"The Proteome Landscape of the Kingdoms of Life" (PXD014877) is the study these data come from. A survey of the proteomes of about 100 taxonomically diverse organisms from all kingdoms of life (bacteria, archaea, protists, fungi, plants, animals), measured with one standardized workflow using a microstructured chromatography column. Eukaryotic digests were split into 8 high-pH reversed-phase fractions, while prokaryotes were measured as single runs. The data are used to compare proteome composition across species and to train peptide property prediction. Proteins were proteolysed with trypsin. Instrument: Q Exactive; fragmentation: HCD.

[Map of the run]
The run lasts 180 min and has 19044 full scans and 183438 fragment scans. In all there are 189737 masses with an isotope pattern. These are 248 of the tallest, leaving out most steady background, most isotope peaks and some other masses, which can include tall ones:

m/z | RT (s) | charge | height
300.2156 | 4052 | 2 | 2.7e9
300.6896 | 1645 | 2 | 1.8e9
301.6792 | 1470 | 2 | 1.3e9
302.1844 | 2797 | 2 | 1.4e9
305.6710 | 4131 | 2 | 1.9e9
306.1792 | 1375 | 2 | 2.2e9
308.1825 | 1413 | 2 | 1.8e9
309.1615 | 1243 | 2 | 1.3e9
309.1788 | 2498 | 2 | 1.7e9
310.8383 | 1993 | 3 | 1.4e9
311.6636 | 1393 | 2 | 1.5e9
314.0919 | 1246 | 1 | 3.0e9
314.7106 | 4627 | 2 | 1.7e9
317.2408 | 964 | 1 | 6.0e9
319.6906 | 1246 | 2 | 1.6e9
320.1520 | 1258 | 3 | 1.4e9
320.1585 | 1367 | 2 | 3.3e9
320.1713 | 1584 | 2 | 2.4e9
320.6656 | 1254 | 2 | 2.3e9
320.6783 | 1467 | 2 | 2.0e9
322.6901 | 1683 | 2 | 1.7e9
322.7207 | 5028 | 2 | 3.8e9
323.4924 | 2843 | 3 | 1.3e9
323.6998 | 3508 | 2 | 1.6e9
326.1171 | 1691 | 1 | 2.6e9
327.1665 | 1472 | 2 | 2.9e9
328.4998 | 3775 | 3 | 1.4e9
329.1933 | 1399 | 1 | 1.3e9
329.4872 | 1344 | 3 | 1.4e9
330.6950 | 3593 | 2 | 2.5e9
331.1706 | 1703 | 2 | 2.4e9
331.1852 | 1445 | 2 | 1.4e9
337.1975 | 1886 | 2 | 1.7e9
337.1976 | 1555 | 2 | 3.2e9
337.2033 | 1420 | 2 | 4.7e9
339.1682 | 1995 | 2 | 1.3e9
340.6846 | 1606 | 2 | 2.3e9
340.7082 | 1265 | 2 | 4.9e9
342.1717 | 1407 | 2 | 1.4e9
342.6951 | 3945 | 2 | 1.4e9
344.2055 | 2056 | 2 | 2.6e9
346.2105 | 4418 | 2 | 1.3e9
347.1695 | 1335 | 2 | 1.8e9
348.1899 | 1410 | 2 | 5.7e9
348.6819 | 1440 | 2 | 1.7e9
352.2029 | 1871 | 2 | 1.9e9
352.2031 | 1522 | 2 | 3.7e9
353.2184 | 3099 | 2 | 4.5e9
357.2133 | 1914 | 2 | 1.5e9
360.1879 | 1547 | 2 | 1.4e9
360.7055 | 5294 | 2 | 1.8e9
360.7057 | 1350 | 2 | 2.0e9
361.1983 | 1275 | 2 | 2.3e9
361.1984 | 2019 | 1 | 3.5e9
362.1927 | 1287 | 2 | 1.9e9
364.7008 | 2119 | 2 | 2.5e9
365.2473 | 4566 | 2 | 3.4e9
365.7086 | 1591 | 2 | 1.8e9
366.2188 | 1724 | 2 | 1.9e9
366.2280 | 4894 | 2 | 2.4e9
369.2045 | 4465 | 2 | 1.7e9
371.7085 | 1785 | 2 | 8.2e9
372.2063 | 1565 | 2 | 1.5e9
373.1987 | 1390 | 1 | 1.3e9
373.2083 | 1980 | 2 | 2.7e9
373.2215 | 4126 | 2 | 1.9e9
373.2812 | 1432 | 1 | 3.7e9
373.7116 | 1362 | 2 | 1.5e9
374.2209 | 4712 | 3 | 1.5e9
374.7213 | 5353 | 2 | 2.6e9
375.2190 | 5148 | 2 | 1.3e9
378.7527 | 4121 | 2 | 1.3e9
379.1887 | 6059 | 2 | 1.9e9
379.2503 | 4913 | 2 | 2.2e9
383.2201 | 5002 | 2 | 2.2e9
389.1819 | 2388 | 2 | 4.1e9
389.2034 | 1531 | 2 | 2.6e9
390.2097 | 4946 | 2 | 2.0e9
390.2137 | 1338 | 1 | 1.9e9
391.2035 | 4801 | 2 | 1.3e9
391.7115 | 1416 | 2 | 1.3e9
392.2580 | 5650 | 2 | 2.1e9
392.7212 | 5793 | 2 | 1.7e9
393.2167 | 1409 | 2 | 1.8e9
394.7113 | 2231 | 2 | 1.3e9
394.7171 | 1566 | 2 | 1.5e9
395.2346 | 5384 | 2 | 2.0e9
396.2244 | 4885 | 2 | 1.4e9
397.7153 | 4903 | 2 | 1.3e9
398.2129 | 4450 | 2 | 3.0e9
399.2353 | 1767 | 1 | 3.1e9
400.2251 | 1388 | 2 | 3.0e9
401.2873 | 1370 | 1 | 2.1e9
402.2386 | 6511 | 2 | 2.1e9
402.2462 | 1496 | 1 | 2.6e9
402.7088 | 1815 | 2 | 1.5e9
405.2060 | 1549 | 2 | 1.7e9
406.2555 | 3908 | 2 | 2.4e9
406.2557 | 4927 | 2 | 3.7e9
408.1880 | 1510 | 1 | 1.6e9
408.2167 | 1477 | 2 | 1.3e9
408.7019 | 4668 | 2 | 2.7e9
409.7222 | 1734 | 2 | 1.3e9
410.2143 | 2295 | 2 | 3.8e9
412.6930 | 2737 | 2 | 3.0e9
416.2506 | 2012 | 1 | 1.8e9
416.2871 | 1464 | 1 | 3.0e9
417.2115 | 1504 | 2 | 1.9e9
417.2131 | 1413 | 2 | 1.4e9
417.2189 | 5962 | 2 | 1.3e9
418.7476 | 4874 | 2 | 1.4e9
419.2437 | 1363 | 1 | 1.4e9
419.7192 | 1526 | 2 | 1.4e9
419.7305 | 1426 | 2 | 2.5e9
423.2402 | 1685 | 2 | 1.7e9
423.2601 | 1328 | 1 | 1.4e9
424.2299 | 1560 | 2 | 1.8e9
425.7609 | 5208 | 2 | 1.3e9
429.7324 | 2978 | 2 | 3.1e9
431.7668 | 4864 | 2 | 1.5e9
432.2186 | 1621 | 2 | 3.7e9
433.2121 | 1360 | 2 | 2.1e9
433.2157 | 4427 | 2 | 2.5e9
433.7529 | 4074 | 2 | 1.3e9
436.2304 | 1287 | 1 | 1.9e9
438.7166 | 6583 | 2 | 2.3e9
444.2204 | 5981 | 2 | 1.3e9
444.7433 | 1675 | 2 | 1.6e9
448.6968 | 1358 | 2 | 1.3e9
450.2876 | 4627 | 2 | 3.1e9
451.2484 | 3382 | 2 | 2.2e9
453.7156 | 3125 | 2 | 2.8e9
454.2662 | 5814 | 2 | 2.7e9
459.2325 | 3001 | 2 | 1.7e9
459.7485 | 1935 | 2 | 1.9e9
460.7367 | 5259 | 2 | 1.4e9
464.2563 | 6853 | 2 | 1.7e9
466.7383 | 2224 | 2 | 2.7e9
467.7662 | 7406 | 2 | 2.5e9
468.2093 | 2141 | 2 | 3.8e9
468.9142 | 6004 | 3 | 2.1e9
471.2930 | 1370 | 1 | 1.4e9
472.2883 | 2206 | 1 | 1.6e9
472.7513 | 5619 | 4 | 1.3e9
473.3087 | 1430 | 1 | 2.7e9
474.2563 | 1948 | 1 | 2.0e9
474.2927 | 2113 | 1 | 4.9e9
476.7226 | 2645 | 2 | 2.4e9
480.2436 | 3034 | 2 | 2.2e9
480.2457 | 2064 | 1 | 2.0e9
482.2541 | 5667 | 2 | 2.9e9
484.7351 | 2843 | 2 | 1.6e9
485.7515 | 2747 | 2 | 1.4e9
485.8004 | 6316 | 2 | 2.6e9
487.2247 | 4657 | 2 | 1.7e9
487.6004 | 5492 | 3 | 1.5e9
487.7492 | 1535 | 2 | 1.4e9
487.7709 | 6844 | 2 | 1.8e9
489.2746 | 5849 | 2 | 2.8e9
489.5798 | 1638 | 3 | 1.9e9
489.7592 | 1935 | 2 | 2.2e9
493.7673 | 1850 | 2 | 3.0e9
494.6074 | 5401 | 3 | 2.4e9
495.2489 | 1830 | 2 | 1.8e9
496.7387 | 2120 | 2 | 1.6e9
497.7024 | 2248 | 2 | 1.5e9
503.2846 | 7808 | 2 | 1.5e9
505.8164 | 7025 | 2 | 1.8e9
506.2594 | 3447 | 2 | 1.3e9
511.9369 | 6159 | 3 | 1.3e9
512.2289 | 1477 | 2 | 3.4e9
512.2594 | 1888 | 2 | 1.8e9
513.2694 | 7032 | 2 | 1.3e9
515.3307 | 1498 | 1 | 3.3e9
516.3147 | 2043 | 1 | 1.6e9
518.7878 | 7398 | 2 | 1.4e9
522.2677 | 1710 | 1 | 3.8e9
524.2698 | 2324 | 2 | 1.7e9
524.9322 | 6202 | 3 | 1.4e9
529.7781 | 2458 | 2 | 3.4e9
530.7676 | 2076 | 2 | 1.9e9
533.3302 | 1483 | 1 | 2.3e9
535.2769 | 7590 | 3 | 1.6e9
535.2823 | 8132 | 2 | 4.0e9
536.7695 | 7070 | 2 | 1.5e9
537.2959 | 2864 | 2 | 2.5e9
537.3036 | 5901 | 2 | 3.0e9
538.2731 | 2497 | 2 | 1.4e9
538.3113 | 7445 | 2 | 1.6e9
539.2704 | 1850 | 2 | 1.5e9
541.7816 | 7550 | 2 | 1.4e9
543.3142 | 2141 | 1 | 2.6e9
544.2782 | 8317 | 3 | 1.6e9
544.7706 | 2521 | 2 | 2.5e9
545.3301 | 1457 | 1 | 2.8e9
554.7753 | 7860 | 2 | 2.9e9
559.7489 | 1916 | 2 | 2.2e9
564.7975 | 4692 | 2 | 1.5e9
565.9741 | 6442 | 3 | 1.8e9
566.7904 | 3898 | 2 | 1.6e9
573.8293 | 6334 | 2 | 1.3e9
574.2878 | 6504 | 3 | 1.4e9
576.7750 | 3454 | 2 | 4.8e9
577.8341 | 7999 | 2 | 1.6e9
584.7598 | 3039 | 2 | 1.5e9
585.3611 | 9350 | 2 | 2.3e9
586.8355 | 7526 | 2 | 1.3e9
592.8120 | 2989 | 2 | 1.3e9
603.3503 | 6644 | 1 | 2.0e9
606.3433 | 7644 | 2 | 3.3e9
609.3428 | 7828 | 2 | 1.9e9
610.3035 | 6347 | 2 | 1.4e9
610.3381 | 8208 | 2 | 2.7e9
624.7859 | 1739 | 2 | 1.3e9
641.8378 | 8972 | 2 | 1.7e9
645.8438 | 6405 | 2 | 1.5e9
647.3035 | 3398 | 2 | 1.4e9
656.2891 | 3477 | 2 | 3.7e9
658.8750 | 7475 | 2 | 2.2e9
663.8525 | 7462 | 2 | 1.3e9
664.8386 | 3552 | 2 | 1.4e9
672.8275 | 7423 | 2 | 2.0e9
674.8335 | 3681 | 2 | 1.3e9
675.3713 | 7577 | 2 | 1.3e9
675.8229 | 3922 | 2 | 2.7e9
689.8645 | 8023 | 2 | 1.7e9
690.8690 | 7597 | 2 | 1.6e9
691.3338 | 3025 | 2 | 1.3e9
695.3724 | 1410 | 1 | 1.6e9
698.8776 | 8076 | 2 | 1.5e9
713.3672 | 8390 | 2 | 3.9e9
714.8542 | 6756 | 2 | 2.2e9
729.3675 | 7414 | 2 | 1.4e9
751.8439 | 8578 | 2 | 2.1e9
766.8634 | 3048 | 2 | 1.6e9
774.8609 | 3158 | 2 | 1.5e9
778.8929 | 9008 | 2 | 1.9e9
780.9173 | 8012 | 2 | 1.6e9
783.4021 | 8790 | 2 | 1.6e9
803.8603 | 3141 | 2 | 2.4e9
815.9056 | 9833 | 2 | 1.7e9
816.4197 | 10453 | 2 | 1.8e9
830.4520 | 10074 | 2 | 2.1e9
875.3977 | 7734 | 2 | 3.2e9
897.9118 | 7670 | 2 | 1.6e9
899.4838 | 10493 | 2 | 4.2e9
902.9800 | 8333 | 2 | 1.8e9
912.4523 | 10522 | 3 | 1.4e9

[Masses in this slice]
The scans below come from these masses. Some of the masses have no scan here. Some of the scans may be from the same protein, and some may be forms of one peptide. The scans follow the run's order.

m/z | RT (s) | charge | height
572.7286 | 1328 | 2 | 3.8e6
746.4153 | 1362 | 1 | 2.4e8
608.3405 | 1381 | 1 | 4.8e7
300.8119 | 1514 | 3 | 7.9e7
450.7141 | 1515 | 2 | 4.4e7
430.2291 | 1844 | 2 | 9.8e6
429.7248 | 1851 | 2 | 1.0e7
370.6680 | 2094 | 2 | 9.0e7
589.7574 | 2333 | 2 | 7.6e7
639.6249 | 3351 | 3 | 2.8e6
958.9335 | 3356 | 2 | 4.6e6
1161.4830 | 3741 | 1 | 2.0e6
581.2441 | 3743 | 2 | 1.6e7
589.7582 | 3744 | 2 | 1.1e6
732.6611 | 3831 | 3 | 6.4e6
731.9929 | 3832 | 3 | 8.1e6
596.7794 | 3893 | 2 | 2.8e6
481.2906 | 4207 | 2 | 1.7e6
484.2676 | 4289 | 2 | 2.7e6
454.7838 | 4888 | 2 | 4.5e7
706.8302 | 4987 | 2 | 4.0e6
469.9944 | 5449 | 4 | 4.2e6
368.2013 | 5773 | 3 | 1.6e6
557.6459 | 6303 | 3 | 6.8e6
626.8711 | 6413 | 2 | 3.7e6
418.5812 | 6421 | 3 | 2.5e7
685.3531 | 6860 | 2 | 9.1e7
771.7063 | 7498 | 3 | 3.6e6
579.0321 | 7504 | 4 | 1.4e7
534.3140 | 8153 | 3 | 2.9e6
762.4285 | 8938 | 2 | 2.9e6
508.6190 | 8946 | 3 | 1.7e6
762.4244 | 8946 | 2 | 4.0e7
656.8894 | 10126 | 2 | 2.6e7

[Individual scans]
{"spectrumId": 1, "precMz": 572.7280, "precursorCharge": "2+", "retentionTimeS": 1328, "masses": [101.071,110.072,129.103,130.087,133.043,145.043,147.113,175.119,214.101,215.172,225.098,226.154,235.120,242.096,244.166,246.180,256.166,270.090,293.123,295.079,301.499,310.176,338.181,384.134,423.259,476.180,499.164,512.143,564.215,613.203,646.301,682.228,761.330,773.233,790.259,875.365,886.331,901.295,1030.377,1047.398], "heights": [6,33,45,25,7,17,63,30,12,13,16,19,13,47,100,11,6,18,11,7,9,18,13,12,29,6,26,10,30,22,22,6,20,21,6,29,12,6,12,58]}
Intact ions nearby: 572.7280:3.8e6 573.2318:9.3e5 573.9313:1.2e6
Likeliest peptide: unidentified

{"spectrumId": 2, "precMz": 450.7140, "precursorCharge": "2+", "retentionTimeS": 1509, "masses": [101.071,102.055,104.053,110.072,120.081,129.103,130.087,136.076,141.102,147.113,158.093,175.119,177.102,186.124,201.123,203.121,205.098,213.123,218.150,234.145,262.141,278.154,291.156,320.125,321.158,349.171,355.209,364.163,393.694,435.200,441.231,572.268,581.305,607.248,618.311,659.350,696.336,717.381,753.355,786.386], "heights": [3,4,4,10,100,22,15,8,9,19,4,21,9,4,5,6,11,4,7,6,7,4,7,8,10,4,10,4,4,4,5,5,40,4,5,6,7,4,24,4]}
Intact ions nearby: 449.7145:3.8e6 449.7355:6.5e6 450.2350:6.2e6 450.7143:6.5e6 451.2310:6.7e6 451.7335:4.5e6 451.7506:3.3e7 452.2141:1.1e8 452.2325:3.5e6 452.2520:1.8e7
Likeliest peptide: FGDPEHAK
Est. probability: 0.99
From: Protein RRP5 homolog (PDCD11, A0A8V0ZNQ3)
Annotated peaks: Imm-F at 120.081, y5 at 581.305, y7 at 753.355, y1-H2O at 129.103, y1 at 147.113, y1-NH3 at 130.087, b2 at 205.098, y3 at 355.209, Imm-H at 110.072, a2 at 177.102, b3 at 320.125, y6 at 696.336, y2 at 218.150, y5++ at 291.156, y2-NH3 at 201.123, Imm-E at 102.055, int. PEH at 364.163, int. PEHA at 435.200

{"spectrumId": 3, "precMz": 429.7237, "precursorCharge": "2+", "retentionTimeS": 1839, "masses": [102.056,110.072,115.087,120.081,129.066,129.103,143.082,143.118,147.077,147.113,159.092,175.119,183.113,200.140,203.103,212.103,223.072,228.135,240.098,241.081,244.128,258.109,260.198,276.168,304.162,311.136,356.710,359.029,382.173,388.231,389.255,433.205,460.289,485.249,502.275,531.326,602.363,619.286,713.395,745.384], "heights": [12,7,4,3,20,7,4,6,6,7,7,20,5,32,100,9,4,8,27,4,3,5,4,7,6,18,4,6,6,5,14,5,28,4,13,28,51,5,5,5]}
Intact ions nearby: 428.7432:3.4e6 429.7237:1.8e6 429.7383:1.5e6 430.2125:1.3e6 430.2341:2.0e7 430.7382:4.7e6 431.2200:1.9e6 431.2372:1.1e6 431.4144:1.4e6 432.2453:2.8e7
Likeliest peptide: EGGLNNVR
Est. probability: 0.85
From: Beta-1,4-galactosyltransferase (B4GALT7, A0A8V0YKM3)
Annotated peaks: y1 at 175.119, y4 at 502.275, a1 at 102.056, y3 at 388.231, y4-NH3 at 485.249

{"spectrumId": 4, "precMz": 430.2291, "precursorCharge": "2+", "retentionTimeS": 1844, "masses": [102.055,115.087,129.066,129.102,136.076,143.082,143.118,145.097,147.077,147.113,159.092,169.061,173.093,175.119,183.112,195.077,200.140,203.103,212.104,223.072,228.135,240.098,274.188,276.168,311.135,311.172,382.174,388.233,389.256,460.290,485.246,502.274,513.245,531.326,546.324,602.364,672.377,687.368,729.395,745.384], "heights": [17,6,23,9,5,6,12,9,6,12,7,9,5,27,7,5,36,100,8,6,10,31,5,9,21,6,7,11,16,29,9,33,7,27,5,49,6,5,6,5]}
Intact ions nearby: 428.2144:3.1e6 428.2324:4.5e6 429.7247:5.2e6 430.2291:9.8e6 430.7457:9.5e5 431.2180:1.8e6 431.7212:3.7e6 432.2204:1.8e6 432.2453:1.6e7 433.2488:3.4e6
Likeliest peptide: EGGLNNVR isolated at M+1
Est. probability: 0.90
From: Beta-1,4-galactosyltransferase (B4GALT7, A0A8V0YKM3)
Annotated peaks: y4 at 502.274, y1 at 175.119, a1 at 102.055, y3 at 388.233, int. GGL at 228.135, b2-H2O at 169.061, y4-NH3 at 485.246, y6 at 672.377, y7 at 729.395, y2 at 274.188

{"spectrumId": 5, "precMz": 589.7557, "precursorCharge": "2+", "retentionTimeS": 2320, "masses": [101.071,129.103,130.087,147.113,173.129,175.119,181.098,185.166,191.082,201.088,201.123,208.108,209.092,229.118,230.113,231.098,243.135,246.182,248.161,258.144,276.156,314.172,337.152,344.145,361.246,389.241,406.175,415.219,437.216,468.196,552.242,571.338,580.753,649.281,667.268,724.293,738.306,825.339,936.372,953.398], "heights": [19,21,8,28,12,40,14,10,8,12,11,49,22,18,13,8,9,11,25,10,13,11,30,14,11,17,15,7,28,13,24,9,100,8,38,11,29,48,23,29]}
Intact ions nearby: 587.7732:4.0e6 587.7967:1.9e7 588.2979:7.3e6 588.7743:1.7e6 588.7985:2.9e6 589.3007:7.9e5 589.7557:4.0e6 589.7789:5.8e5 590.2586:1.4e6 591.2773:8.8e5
Likeliest peptide: QPQSADDFDR
Est. probability: 0.99
From: Protein RRP5 homolog (PDCD11, A0A8V0ZNQ3)
Annotated peaks: prec-H2O++ at 580.753, b2-H2O at 208.108, y7 at 825.339, y1 at 175.119, y5 at 667.268, b3-NH3 at 337.152, y6 at 738.306, y8 at 953.398, y3 at 437.216, y4 at 552.242, y8-NH3 at 936.372, b2-NH3 at 209.092, a1 at 101.071, y8-H2O++ at 468.196, b7-H2O at 724.293

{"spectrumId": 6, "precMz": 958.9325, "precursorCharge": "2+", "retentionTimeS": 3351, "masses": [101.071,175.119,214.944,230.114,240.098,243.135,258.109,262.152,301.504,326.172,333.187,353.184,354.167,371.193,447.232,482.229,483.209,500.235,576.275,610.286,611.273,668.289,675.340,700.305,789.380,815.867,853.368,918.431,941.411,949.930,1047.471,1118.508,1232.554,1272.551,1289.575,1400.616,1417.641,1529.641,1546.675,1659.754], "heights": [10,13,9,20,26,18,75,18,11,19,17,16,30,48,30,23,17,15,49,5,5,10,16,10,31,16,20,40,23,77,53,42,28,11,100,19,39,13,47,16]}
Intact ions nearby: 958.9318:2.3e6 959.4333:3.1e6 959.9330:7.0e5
Likeliest peptide: QEIEQGNAEENVENASR
Est. probability: 0.99
From: Zinc finger protein 407 (ZNF407, A0A8V0XA53)
Annotated peaks: y12 at 1289.575, prec-H2O++ at 949.930, b2 at 258.109, y9 at 1047.471, y5 at 576.275, b3 at 371.193, y14 at 1546.675, y10 at 1118.508, y8 at 918.431, y13 at 1417.641, y7 at 789.380, y4 at 447.232, b3-NH3 at 354.167, y11 at 1232.554, b2-H2O at 240.098, b4-H2O at 482.229, a2 at 230.114, b8-NH3 at 853.368, y13-NH3 at 1400.616, int. EI at 243.135, y2 at 262.152, b4-NH3 at 483.209, y3 at 333.187, y15 at 1659.754, y6 at 675.340, b3-H2O at 353.184, b4 at 500.235, y1 at 175.119, y14-NH3 at 1529.641, y12-NH3 at 1272.551, b6-NH3 at 668.289, a1 at 101.071, b5-NH3 at 611.273, b5-H2O at 610.286

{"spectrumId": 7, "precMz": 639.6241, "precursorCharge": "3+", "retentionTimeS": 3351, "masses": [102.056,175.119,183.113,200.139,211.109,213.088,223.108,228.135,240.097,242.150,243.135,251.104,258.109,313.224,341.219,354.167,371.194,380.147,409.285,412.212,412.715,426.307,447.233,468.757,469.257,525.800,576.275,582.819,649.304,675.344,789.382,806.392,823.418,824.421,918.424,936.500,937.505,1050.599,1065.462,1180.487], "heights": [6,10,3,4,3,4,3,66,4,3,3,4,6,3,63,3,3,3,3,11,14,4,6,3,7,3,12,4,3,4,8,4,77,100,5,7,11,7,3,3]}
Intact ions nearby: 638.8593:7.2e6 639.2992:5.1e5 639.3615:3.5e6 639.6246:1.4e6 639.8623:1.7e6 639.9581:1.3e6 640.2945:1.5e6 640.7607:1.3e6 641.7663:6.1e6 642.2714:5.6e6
Same neutral mass as scan 6, at another charge and at about the same time. Shared peaks include that scan's b2, b3, y1, y4, y5, y6, y7 and y8.
Likeliest peptide: QEIEQGNAEENVENASR
Est. probability: 0.90
From: Zinc finger protein 407 (ZNF407, A0A8V0XA53)
Annotated peaks: y5 at 576.275, y1 at 175.119, y7 at 789.382, Imm-E at 102.056, b2 at 258.109, y4 at 447.233, y8 at 918.424, b2-H2O at 240.097, y6 at 675.344, b3 at 371.194, b3-NH3 at 354.167

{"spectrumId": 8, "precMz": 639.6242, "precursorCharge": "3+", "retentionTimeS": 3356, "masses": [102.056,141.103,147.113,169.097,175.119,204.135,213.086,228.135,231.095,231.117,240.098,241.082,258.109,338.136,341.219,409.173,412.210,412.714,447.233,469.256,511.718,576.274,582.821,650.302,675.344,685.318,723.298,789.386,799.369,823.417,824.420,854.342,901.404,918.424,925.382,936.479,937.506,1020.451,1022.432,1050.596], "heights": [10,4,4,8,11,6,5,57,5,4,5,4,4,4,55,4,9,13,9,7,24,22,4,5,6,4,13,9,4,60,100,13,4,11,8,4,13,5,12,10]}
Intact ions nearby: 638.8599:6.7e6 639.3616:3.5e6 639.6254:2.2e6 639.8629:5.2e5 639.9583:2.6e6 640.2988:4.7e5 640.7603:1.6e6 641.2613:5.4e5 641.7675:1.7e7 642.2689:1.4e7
Same precursor as scan 7 and at about the same time. The peaks in common include that scan's b2, y1, y4, y5, y6, y7 and y8.
Likeliest peptide: QEIEQGNAEENVENASR
Est. probability: 0.99
From: Zinc finger protein 407 (ZNF407, A0A8V0XA53)
Annotated peaks: y5 at 576.274, y8 at 918.424, y1 at 175.119, Imm-E at 102.056, y7 at 789.386, y4 at 447.233, y6 at 675.344, b2-H2O at 240.098, b2-NH3 at 241.082, b2 at 258.109, b6 at 685.318, y8-NH3 at 901.404

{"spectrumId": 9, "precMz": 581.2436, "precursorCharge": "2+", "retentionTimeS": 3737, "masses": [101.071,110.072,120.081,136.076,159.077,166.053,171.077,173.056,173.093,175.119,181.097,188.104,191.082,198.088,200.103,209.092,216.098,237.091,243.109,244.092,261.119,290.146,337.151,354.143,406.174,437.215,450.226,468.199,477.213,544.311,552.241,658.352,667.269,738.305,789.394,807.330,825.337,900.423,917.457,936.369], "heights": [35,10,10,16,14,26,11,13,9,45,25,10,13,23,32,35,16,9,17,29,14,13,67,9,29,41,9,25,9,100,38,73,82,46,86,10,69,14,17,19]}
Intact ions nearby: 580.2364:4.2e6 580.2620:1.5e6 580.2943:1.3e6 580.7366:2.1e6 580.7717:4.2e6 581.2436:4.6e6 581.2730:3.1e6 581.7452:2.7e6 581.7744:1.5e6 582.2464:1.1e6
Against scan 5, this peptide measures about 17.02 Da lighter. Recurring here: that scan's y1, y3, y4, y5, y6 and y7.
Likeliest peptide: (pyro)-QPQSADDFDR
Est. probability: 0.99
From: Protein RRP5 homolog (PDCD11, A0A8V0ZNQ3)
Annotated peaks: y5 at 667.269, y7 at 825.337, b3 at 337.151, y6 at 738.305, y1 at 175.119, y3 at 437.215, y4 at 552.241, Imm-Q at 101.071, b2 at 209.092, b4-H2O at 406.174, a2 at 181.097, y8-H2O++ at 468.199, int. QS-H2O at 198.088, y8-NH3 at 936.369, int. QS at 216.098, int. SA at 159.077, y2 at 290.146, b2-H2O at 191.082, Imm-F at 120.081, y7-H2O at 807.330, int. QS-CO at 188.104, b5-H2O at 477.213

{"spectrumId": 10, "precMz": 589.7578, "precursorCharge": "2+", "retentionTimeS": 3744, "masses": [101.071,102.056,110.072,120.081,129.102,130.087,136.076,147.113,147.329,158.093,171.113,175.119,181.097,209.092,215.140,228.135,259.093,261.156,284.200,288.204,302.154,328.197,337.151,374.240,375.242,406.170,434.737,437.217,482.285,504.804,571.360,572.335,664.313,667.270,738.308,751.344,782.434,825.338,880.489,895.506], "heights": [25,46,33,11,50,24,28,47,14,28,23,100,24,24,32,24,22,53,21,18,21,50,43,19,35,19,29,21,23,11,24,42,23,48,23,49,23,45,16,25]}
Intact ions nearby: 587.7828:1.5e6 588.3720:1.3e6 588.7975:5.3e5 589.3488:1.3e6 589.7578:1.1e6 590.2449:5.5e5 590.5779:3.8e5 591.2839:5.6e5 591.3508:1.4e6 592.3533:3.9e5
Same precursor as scan 5, but 24 min later. The peaks in common include that scan's y1, y3, y5, y6 and y7.
Likeliest peptide: QPQSADDFDR
Est. probability: 0.99
From: Protein RRP5 homolog (PDCD11, A0A8V0ZNQ3)
Annotated peaks: y1 at 175.119, y5 at 667.270, y7 at 825.338, b3-NH3 at 337.151, y1-NH3 at 158.093, a1 at 101.071, b2-NH3 at 209.092, y6 at 738.308, y3 at 437.217, Imm-F at 120.081

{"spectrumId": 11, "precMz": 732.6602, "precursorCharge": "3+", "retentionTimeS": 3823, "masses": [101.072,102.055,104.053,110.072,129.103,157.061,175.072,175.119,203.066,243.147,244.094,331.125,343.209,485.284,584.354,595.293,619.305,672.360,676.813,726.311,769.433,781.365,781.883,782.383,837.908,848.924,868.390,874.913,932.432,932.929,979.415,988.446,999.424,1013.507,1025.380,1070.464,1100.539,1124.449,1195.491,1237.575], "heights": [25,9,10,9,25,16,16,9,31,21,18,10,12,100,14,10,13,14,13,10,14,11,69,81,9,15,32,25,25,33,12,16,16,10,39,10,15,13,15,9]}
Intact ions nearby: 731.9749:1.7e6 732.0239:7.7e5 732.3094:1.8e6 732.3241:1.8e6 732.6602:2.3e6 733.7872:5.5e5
Likeliest peptide: SDQDGEPIDHSDEGQVPGGVR isolated at M+2
Est. probability: 0.99
From: Zinc finger protein 407 (ZNF407, A0A8V0XA53)
Annotated peaks: y5 at 485.284, y15++ 13C at 782.383, y15++ at 781.883, y18++ 13C at 932.929, b2 at 203.066, y17++ at 874.913, Imm-Q at 101.072, y18++ at 932.432, y5++ at 243.147, int. DQ at 244.094, a2 at 175.072, y11 at 1100.539, y8 at 769.433, y6 at 584.354, y12++ at 619.305, y13++ at 676.813, y10 at 1013.507, b3 at 331.125, prec-NH3+++ at 726.311, y12 at 1237.575, Imm-H at 110.072, y1 at 175.119, Imm-E at 102.055

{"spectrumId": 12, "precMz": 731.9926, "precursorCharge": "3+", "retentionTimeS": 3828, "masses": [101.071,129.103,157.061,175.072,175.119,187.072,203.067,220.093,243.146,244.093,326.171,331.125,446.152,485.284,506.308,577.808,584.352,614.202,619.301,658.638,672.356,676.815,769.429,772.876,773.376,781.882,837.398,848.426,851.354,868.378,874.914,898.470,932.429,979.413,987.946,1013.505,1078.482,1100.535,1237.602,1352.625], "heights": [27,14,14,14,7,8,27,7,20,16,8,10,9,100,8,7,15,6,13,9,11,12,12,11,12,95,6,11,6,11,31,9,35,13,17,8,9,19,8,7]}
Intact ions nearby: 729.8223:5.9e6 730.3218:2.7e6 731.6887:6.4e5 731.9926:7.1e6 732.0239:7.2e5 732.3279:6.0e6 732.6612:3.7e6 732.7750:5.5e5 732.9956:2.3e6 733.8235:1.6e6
Likeliest peptide: SDQDGEPIDHSDEGQVPGGVR
Est. probability: 0.99
From: Zinc finger protein 407 (ZNF407, A0A8V0XA53)
Annotated peaks: y5 at 485.284, y15++ at 781.882, y18++ at 932.429, y17++ at 874.914, Imm-Q at 101.071, b2 at 203.067, y5++ at 243.146, y11 at 1100.535, y19-NH3++ at 987.946, int. DQ at 244.093, y6 at 584.352, a2 at 175.072, y12++ at 619.301, y13++ at 676.815, y8 at 769.429, y15-NH3++ at 773.376, y15-H2O++ at 772.876, b3 at 331.125, y9 at 898.470, b4 at 446.152, y10 at 1013.505, int. PID at 326.171, int. GE at 187.072, y12 at 1237.602, y1 at 175.119, y13 at 1352.625, b6-H2O at 614.202, y16-H2O++ at 837.398

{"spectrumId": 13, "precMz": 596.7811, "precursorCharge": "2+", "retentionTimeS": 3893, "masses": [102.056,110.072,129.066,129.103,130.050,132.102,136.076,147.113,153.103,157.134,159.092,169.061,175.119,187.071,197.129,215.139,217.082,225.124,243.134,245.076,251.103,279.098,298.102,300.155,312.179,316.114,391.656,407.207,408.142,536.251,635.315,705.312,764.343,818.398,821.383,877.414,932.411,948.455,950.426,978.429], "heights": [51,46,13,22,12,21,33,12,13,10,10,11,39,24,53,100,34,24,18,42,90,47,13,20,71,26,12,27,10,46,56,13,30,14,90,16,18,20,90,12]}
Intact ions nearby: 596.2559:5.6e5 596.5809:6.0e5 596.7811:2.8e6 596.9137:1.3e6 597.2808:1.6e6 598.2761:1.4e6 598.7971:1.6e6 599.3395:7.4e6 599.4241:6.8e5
Likeliest peptide: EIEGEVETMR
Est. probability: 0.99
From: Protein RRP5 homolog (PDCD11, A0A8V0ZNQ3)
Annotated peaks: a2 at 215.139, y7 at 821.383, y8 at 950.426, y5 at 635.315, a1 at 102.056, y4 at 536.251, y1 at 175.119, y3 at 407.207, int. EGE at 316.114, int. EG at 187.071, b2-H2O at 225.124, int. IEG at 300.155, y8-H2O at 932.411, b2 at 243.134, int. EGE-H2O at 298.102, int. EG-H2O at 169.061

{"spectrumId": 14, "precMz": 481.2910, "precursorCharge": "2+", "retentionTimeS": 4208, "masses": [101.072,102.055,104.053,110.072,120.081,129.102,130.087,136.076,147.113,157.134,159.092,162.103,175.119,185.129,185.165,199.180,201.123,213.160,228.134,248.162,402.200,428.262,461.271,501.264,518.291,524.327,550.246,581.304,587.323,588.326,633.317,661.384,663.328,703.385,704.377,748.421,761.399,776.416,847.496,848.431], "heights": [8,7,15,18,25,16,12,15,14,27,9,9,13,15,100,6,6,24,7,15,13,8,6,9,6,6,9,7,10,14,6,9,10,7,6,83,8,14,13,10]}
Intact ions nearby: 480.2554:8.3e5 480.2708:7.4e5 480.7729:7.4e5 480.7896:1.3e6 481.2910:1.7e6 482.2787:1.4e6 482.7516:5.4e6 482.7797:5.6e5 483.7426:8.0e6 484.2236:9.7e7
Likeliest peptide: LVSSLNVTK isolated at M+1
Est. probability: 0.99
From: Zinc finger protein 407 (ZNF407, A0A8V0XA53)
Annotated peaks: a2 at 185.165, y7 at 748.421, b2 at 213.160, y1-H2O at 129.102, y2 at 248.162, y1 at 147.113, int. SSLN at 402.200, y8 at 847.496, y1-NH3 at 130.087, y6 at 661.384, int. LN at 228.134, y4 at 461.271, int. SL at 201.123

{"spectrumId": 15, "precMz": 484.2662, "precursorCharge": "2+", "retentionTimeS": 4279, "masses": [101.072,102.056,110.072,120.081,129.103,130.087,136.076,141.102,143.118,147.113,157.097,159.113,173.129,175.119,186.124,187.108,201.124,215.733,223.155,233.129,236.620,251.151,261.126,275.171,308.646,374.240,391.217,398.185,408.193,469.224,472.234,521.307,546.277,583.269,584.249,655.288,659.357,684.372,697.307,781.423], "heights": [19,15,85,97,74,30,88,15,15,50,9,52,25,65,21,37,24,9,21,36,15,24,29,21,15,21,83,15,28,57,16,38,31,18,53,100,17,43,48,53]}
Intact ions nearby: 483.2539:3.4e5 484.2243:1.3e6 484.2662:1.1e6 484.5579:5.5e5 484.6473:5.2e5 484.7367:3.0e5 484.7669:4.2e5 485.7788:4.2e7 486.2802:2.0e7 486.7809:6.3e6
Likeliest peptide: VSPYFVQK
Est. probability: 0.99
From: Protein RRP5 homolog (PDCD11, A0A8V0ZNQ3)
Annotated peaks: Imm-F at 120.081, Imm-Y at 136.076, y6++ at 391.217, y1-H2O at 129.103, y6 at 781.423, a2 at 159.113, y1 at 147.113, y5 at 684.372, y4 at 521.307, b2 at 187.108, int. PY-CO at 233.129, y1-NH3 at 130.087, int. PY at 261.126, int. PYF at 408.193, y2 at 275.171, y3 at 374.240, Imm-Q at 101.072

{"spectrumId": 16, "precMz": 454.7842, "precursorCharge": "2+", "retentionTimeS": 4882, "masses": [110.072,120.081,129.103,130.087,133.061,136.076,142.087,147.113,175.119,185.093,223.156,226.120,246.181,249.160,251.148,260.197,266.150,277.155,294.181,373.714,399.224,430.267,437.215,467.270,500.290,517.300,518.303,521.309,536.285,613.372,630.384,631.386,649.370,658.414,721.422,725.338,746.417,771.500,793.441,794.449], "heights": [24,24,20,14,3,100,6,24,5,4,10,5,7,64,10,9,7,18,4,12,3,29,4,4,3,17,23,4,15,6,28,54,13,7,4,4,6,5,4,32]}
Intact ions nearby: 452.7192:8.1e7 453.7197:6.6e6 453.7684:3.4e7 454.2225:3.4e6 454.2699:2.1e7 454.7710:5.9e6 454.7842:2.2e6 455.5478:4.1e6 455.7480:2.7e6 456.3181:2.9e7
Likeliest peptide: HLADVILK
Est. probability: 0.90
From: Protein RRP5 homolog (PDCD11, A0A8V0ZNQ3)
Annotated peaks: y1 at 147.113, Imm-H at 110.072, y1-H2O at 129.103, b5 at 536.285, y1-NH3 at 130.087, b6 at 649.370, a2 at 223.156, b2 at 251.148, y2 at 260.197, y6 at 658.414, y7 at 771.500, b4 at 437.215, int. LADV at 399.224

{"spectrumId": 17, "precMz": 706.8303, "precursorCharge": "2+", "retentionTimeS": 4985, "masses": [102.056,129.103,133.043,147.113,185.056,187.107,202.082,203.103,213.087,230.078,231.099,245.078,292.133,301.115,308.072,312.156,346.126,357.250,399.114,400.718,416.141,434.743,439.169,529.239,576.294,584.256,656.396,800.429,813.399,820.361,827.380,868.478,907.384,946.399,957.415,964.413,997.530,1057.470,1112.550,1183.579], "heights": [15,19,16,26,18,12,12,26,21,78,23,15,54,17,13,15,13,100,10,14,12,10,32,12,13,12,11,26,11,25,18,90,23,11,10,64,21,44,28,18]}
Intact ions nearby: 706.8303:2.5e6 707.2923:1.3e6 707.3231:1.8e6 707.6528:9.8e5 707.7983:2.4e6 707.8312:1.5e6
Likeliest peptide: DNADEPDEGIPIK
Est. probability: 0.99
From: Zinc finger protein 407 (ZNF407, A0A8V0XA53)
Annotated peaks: y3 at 357.250, y8 at 868.478, b2 at 230.078, y10 at 1112.550, y1 at 147.113, y9 at 997.530, int. PD at 213.087, y1-H2O at 129.103, y11 at 1183.579, b3 at 301.115, int. DE at 245.078, Imm-E at 102.056, b4 at 416.141, a2 at 202.082, y6 at 656.396, b4-NH3 at 399.114, y8++ at 434.743

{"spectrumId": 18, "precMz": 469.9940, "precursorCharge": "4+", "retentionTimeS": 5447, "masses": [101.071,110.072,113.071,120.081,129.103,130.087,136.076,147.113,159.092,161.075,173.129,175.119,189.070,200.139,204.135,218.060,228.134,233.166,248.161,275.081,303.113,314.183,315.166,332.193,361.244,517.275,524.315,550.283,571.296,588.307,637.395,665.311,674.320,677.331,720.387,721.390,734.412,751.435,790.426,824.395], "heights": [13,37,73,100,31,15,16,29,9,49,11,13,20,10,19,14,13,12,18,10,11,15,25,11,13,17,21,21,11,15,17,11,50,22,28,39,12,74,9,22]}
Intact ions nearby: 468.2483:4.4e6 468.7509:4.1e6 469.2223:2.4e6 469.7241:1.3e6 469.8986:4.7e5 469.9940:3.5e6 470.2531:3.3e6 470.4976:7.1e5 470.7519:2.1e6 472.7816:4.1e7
Likeliest peptide: FLRYEDIHTGDVVQGK
Est. probability: 0.90
From: Protein RRP5 homolog (PDCD11, A0A8V0ZNQ3)
Annotated peaks: Imm-F at 120.081, b11++ at 674.320, Imm-H at 110.072, y1-H2O at 129.103, y1 at 147.113, y3-NH3 at 315.166, b6 at 824.395, y2 at 204.135, Imm-Y at 136.076, y1-NH3 at 130.087, y3-H2O at 314.183, Imm-Q at 101.071, a2 at 233.166, y3 at 332.193, b11-H2O++ at 665.311

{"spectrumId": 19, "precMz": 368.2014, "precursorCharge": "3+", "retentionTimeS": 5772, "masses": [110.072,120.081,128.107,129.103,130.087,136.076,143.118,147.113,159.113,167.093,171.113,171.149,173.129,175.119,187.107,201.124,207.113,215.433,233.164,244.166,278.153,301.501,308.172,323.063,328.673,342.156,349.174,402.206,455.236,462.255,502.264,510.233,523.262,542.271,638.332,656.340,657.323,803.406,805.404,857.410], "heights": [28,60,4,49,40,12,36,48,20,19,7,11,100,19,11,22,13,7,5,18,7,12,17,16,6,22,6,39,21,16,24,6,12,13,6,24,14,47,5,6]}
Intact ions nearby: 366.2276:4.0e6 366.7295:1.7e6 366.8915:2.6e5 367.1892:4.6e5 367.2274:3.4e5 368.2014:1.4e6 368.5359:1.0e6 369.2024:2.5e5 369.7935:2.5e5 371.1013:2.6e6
Likeliest peptide: VSIFH(cam)LSDK
Est. probability: 0.90
From: Protein RRP5 homolog (PDCD11, A0A8V0ZNQ3)
Annotated peaks: int. SI-CO at 173.129, Imm-F at 120.081, y1-H2O at 129.103, y1 at 147.113, y6 at 803.406, y1-NH3 at 130.087, y6++ at 402.206, Imm-H at 110.072, y8++ at 502.264, y5 at 656.340, int. SI at 201.124, int. FH(cam) at 342.156, a2 at 159.113, int. H(cam)L at 308.172, y4 at 462.255, int. SIFH(cam) at 542.271, b2 at 187.107, y5++ at 328.673, y5-H2O at 638.332, int. H(cam)LSD at 510.233, y3 at 349.174

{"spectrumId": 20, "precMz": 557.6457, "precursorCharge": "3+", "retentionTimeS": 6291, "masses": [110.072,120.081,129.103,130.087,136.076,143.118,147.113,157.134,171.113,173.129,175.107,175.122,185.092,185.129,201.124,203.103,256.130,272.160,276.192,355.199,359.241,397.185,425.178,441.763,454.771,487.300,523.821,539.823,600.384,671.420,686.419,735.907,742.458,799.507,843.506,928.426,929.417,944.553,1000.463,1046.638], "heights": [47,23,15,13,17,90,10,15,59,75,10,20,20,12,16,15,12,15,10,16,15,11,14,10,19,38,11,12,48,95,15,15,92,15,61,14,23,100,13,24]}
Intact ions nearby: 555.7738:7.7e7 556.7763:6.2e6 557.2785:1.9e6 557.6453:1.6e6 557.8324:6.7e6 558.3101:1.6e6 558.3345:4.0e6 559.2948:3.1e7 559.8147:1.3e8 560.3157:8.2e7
Likeliest peptide: SITDAHPPGTAILHIK
Est. probability: 0.60
From: Vacuolar protein sorting-associated protein 8 homolog (VPS8, Q8N3P4, Homo sapiens), if the peptide is right
Annotated peaks: a2 at 173.129, Imm-H at 110.072, y10 at 1046.638, b2 at 201.124, y1-H2O at 129.103, y14++ at 735.907, y1-NH3 at 130.087, y10++ at 523.821, y1 at 147.113

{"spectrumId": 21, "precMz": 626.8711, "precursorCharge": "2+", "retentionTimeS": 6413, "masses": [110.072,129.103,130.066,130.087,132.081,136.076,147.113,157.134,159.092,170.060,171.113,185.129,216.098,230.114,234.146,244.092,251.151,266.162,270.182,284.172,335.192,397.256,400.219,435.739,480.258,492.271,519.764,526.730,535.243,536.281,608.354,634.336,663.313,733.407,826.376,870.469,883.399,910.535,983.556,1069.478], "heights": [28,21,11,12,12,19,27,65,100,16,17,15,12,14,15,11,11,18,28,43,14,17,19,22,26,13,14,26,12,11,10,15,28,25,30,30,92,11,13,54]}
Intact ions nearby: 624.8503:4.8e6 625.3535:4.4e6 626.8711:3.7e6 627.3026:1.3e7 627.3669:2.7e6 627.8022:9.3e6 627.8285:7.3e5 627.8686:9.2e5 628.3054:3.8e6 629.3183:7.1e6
Likeliest peptide: GLVLHVDAITSK
Est. probability: 0.90
From: Protein RRP5 homolog (PDCD11, A0A8V0ZNQ3)
Annotated peaks: y8 at 870.469, b3 at 270.182, Imm-H at 110.072, y1 at 147.113, y7 at 733.407, y8++ at 435.739, y1-H2O at 129.103, b2 at 171.113, y6 at 634.336, y2 at 234.146, y3 at 335.192, y9 at 983.556, y1-NH3 at 130.087
Apparently also in the isolation window: AIWGYC(cam)DQLK (2+), giving b2 at 185.129, y5 at 663.313, y6 at 826.376, y7 at 883.399, y8 at 1069.478

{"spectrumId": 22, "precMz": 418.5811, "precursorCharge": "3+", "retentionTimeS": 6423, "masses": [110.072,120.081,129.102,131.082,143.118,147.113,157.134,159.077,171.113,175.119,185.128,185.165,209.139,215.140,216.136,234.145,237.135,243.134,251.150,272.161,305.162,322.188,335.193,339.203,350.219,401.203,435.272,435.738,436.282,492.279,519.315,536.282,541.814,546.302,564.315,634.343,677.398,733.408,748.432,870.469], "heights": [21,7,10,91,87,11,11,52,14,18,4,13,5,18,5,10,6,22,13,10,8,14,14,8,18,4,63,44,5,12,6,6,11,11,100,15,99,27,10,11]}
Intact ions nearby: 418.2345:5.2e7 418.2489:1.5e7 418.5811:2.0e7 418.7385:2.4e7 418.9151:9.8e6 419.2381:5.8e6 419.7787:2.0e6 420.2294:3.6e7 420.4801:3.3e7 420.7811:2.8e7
Likeliest peptide: GLVLHVDAITSK isolated at M+1
Est. probability: 0.99
From: Protein RRP5 homolog (PDCD11, A0A8V0ZNQ3)
Annotated peaks: a2 at 143.118, y8++ at 435.738, y7 at 733.408, Imm-H at 110.072, int. VLH at 350.219, y6 at 634.343, b2 at 171.113, y3 at 335.193, y9++ at 492.279, y1 at 147.113, y10++ at 541.814, y8 at 870.469, y2 at 234.145, y1-H2O at 129.102, y5 at 519.315, y2-H2O at 216.136, int. DAIT at 401.203

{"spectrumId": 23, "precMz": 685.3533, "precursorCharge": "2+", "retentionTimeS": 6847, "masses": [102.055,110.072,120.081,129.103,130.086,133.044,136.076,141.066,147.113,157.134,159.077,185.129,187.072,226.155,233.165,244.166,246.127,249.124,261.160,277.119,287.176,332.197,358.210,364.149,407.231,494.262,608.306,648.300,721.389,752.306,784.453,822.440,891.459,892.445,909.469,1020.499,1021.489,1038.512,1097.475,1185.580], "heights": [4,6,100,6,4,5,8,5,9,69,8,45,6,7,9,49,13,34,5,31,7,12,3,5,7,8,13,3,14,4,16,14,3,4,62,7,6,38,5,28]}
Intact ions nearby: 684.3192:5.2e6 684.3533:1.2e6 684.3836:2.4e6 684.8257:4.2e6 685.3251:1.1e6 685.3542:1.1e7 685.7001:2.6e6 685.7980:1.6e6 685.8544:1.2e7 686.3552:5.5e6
Likeliest peptide: ALFESTLNSYPK
Est. probability: 0.99
From: Protein RRP5 homolog (PDCD11, A0A8V0ZNQ3)
Annotated peaks: Imm-F at 120.081, a2 at 157.134, y8 at 909.469, y2 at 244.166, b2 at 185.129, y9 at 1038.512, int. FE-CO at 249.124, int. FE at 277.119, y10 at 1185.580, y7 at 822.440, y6 at 721.389, y5 at 608.306, b3 at 332.197, y1 at 147.113, int. LF-CO at 233.165, Imm-Y at 136.076, y4 at 494.262, y3 at 407.231, y2-H2O at 226.155, y9-H2O at 1020.499, y1-H2O at 129.103, y9-NH3 at 1021.489, int. FES at 364.149, int. LF at 261.160, Imm-E at 102.055, y1-NH3 at 130.086, y8-NH3 at 892.445, y8-H2O at 891.459

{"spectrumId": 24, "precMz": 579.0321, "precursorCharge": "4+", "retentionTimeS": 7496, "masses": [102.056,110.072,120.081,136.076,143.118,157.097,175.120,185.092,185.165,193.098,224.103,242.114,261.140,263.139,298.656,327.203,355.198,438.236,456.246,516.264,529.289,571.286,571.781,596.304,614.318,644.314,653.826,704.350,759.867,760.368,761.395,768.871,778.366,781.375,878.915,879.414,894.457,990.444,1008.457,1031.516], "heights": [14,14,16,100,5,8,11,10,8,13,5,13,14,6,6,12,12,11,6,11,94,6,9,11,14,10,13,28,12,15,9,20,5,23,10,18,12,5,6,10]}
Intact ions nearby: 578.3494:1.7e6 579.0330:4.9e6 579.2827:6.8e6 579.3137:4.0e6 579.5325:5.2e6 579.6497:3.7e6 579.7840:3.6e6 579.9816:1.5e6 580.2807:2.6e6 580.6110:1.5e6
Likeliest peptide: PSGITTGYETFQHLHDPAWR
Est. probability: 0.99
From: Beta-1,4-galactosyltransferase (B4GALT7, A0A8V0YKM3)
Annotated peaks: Imm-Y at 136.076, y4 at 529.289, y11++ at 704.350, y6 at 781.375, y12++ at 768.871, y14++ 13C at 879.414, Imm-F at 120.081, y12-H2O++ 13C at 760.368, b7 at 614.318, Imm-H at 110.072, Imm-E at 102.056, y10++ at 653.826, b3 at 242.114, b4 at 355.198, y7 at 894.457, a4 at 327.203, y12-H2O++ at 759.867, y8++ at 516.264, b7-H2O at 596.304, y1 at 175.120, b5-H2O at 438.236, y5 at 644.314, y8 at 1031.516, b2 at 185.092, y14++ at 878.915, y9-NH3++ at 571.781, a2 at 157.097, y9-H2O++ at 571.286, b5 at 456.246, b3-H2O at 224.103

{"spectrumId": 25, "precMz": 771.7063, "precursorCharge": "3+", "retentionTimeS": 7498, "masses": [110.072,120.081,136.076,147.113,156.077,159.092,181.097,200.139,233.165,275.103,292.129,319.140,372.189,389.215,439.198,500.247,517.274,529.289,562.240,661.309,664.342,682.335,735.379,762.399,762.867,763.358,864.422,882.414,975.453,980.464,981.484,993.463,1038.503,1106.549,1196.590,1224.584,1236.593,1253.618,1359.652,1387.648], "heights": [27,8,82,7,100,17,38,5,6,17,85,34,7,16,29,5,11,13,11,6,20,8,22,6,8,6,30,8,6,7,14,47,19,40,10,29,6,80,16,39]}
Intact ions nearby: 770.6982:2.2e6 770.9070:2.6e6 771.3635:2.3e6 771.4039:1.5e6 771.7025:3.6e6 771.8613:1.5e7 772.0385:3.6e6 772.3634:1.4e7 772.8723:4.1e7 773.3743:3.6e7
Likeliest peptide: PSGITTGYETFQHLHDPAWR
Est. probability: 0.55
Alternatives: DPPWSSNNIAAAAAAARVC(cam)ASGR 0.05
More than one sequence is compatible with the scan.
From: Beta-1,4-galactosyltransferase (B4GALT7, A0A8V0YKM3), if the peptide is right
Annotated peaks (first sequence): Imm-Y at 136.076, Imm-H at 110.072, Imm-W at 159.092, y4 at 529.289, Imm-F at 120.081, y6-H2O at 763.358

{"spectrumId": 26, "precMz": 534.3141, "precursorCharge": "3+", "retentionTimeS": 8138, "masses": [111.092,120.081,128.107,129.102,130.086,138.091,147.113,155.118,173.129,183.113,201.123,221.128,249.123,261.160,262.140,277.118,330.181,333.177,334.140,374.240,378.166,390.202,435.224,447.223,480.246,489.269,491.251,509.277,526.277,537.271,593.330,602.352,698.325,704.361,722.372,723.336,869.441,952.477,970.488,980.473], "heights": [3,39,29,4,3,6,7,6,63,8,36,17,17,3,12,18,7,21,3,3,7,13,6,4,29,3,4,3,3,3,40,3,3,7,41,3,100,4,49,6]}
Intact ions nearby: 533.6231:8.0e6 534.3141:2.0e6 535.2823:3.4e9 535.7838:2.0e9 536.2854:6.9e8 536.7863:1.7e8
Likeliest peptide: SLLKGISAQIVSAADK
Est. probability: 0.80
From: Vacuolar protein sorting-associated protein 8 homolog (VPS8, Q8N3P4, Homo sapiens), if the peptide is right
Annotated peaks: a2 at 173.129, b2 at 201.123, y3 at 333.177, y2 at 262.140, b2-H2O at 183.113, y1 at 147.113, y1-H2O at 129.102, y5 at 491.251, y1-NH3 at 130.086

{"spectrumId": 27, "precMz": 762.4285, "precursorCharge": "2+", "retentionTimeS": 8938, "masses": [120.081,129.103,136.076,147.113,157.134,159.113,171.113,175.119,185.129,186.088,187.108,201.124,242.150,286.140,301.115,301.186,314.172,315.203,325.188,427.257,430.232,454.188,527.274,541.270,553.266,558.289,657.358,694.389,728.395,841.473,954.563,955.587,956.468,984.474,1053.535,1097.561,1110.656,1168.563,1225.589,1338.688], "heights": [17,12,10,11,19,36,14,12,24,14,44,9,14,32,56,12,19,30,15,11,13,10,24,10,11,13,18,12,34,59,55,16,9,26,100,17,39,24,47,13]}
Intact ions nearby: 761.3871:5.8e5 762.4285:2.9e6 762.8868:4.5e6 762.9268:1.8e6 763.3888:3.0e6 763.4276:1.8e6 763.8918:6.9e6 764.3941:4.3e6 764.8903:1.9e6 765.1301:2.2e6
Likeliest peptide: ANDLGVLLAVQDPAK
Est. probability: 0.99
From: Protein RRP5 homolog (PDCD11, A0A8V0ZNQ3)
Annotated peaks: y8 at 841.473, b3 at 301.115, y9 at 954.563, y11 at 1110.656, y7 at 728.395, int. DLG at 286.140, y3 at 315.203, y6 at 657.358, b2 at 186.088, y4 at 430.232, y5 at 558.289, y1-H2O at 129.103, y1 at 147.113, b6-NH3 at 553.266, y2-NH3 at 201.124

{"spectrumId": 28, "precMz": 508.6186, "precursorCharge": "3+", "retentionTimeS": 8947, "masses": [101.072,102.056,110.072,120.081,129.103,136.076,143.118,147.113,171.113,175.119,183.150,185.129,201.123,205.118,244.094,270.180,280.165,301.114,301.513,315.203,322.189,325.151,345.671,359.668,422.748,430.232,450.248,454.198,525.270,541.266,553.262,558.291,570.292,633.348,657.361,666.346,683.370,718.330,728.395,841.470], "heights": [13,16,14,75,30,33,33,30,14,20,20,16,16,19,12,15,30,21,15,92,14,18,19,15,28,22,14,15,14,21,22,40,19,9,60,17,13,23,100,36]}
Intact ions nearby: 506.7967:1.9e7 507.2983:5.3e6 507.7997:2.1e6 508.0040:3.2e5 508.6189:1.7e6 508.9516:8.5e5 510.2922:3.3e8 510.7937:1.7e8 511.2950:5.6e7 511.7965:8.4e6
The same neutral mass as scan 27, in a different charge state and at about the same time. Shared peaks include that scan's b3, y1, y3, y4, y5, y6, y7 and y8.
Likeliest peptide: ANDLGVLLAVQDPAK
Est. probability: 0.99
From: Protein RRP5 homolog (PDCD11, A0A8V0ZNQ3)
Annotated peaks: y7 at 728.395, y3 at 315.203, y6 at 657.361, y5 at 558.291, y8 at 841.470, int. LG-CO at 143.118, y1-H2O at 129.103, y1 at 147.113, y4 at 430.232, b6-NH3 at 553.262, b3 at 301.114, y5-NH3 at 541.266, b6 at 570.292, b7-NH3 at 666.346, int. LA at 185.129, y2-NH3 at 201.123, b5-NH3 at 454.198, int. LGV at 270.180, int. LG at 171.113, Imm-Q at 101.072, b7 at 683.370, int. QD at 244.094

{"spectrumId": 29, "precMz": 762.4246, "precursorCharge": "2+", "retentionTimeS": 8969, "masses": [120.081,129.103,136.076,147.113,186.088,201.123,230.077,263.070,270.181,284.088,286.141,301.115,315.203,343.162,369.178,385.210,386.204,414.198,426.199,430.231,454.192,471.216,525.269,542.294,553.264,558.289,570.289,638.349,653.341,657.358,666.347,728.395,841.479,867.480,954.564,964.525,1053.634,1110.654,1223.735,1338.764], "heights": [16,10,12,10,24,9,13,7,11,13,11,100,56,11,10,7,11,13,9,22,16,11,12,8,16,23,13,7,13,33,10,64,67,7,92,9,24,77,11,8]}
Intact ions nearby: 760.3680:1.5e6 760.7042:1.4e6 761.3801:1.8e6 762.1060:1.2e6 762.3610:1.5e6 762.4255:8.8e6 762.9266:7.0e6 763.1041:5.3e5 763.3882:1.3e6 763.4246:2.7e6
The same neutral mass as scan 28, at another charge and at about the same time. Recurring here: scan 28's b6, y1, y3, y4, y5, y6, y7 and y8.
Likeliest peptide: ANDLGVLLAVQDPAK
Est. probability: 0.99
From: Protein RRP5 homolog (PDCD11, A0A8V0ZNQ3)
Annotated peaks: b3 at 301.115, y9 at 954.564, y11 at 1110.654, y8 at 841.479, y7 at 728.395, y3 at 315.203, y6 at 657.358, b2 at 186.088, y10 at 1053.634, y5 at 558.289, y4 at 430.231, b6-NH3 at 553.264, b5-NH3 at 454.192, b4 at 414.198, b3-NH3 at 284.088, int. ND at 230.077, b6 at 570.289, int. DLG at 286.141, b5 at 471.216, y12 at 1223.735, int. NDL at 343.162, int. LGV at 270.181, a4 at 386.204, y1-H2O at 129.103, b7-NH3 at 666.347, y1 at 147.113, y2-NH3 at 201.123, y13 at 1338.764, a6 at 542.294, int. DLGV at 385.210

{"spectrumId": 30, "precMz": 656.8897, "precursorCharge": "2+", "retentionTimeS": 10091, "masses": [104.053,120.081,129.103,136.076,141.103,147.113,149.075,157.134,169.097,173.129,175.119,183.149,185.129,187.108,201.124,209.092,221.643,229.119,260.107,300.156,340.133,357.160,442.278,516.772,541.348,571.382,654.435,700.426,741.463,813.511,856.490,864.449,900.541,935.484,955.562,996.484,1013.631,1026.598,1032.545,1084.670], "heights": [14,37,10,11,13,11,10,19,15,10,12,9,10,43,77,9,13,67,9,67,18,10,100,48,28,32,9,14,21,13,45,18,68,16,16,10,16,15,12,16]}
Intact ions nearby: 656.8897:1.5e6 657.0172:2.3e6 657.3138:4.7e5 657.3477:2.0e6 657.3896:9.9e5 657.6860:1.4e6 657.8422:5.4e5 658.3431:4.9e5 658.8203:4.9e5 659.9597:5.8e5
Likeliest peptide: DIAISIEPLTIK
Est. probability: 0.99
From: Protein RRP5 homolog (PDCD11, A0A8V0ZNQ3)
Annotated peaks: a2 at 201.124, y8 at 900.541, b2 at 229.119, b3 at 300.156, y5 at 571.382, y10 at 1084.670, y9 at 1013.631, y6 at 700.426, y7 at 813.511, y1 at 147.113, y1-H2O at 129.103

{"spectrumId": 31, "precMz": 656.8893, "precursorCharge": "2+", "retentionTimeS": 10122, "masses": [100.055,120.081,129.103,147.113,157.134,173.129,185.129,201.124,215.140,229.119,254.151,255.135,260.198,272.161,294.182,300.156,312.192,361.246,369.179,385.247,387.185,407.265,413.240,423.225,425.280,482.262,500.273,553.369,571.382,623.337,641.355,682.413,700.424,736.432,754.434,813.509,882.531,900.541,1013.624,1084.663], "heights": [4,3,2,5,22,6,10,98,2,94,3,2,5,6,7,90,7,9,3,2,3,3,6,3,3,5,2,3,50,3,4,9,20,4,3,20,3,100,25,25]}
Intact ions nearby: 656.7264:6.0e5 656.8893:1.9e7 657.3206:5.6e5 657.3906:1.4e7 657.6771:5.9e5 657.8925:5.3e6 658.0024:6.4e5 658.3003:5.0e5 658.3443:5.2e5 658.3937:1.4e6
Same precursor as scan 30. The peaks in common include scan 30's b3, y1, y5, y6, y7, y8, y9 and y10.
Likeliest peptide: DIAISIEPLTIK
Est. probability: 0.99
From: Protein RRP5 homolog (PDCD11, A0A8V0ZNQ3)
Annotated peaks: y8 at 900.541, a2 at 201.124, b2 at 229.119, b3 at 300.156, y5 at 571.382, y9 at 1013.624, y10 at 1084.663, int. IA-CO at 157.134, y7 at 813.509, y6 at 700.424, int. IA at 185.129, y3 at 361.246, y6-H2O at 682.413, int. PLT-H2O at 294.182, int. PLT at 312.192, a3 at 272.161, b4 at 413.240, b5-H2O at 482.262, y1 at 147.113, y2 at 260.198, y8-H2O at 882.531, int. PLTI at 425.280, y5-H2O at 553.369, a4 at 385.247, int. LT at 215.140, b5 at 500.273, y1-H2O at 129.103

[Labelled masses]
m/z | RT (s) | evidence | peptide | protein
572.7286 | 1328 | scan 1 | not assigned | -
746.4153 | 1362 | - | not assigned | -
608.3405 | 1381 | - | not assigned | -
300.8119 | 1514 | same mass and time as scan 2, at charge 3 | FGDPEHAK | PDCD11
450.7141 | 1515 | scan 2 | FGDPEHAK | PDCD11
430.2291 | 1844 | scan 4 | EGGLNNVR isolated at M+1 | B4GALT7
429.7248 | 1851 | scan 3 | EGGLNNVR | B4GALT7
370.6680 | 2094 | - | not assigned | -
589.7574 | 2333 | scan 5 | QPQSADDFDR | PDCD11
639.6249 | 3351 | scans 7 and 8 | QEIEQGNAEENVENASR | ZNF407
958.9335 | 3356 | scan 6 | QEIEQGNAEENVENASR | ZNF407
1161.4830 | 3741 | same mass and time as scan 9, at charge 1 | (pyro)-QPQSADDFDR | PDCD11
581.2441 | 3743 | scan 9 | (pyro)-QPQSADDFDR | PDCD11
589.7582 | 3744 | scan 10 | QPQSADDFDR | PDCD11
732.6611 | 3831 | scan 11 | SDQDGEPIDHSDEGQVPGGVR isolated at M+2 | ZNF407
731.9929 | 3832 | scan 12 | SDQDGEPIDHSDEGQVPGGVR | ZNF407
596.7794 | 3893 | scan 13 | EIEGEVETMR | PDCD11
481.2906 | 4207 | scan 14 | LVSSLNVTK isolated at M+1 | ZNF407
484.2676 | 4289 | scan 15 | VSPYFVQK | PDCD11
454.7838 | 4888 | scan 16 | HLADVILK | PDCD11
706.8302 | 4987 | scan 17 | DNADEPDEGIPIK | ZNF407
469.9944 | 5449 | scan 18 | FLRYEDIHTGDVVQGK | PDCD11
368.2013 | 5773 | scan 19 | VSIFH(cam)LSDK | PDCD11
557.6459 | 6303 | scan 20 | SITDAHPPGTAILHIK (uncertain) | VPS8, if the peptide is right
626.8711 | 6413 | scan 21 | GLVLHVDAITSK | PDCD11
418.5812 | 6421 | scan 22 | GLVLHVDAITSK isolated at M+1 | PDCD11
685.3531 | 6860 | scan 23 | ALFESTLNSYPK | PDCD11
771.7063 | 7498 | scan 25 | PSGITTGYETFQHLHDPAWR (uncertain) | B4GALT7, if the peptide is right
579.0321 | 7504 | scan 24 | PSGITTGYETFQHLHDPAWR | B4GALT7
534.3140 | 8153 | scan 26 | SLLKGISAQIVSAADK (uncertain) | VPS8, if the peptide is right
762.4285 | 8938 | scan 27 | ANDLGVLLAVQDPAK | PDCD11
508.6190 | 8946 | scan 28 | ANDLGVLLAVQDPAK | PDCD11
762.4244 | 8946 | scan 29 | ANDLGVLLAVQDPAK | PDCD11
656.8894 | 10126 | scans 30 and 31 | DIAISIEPLTIK | PDCD11

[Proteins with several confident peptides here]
- Scans 2, 5, 9, 10, 13, 15, 16, 18, 19, 21, 22, 23, 27, 28, 29, 30 and 31: 11 peptides of Protein RRP5 homolog (PDCD11, A0A8V0ZNQ3). These scans cover residues 100-111, 477-492, 517-524, 931-942, 1023-1037, 1155-1164, 1286-1294, 1384-1391, 1598-1607 and 1771-1790 of its 1868 residues.
- Scans 3, 4 and 24: 2 peptides of Beta-1,4-galactosyltransferase (B4GALT7, A0A8V0YKM3). These scans cover residues 237-256 and 276-283 of its 420 residues. Scan 25 may belong here too.
- Scans 6, 7, 8, 11, 12, 14 and 17: 4 peptides of Zinc finger protein 407 (ZNF407, A0A8V0XA53). These scans cover residues 412-420, 976-992, 1199-1211 and 1393-1413 of its 2289 residues.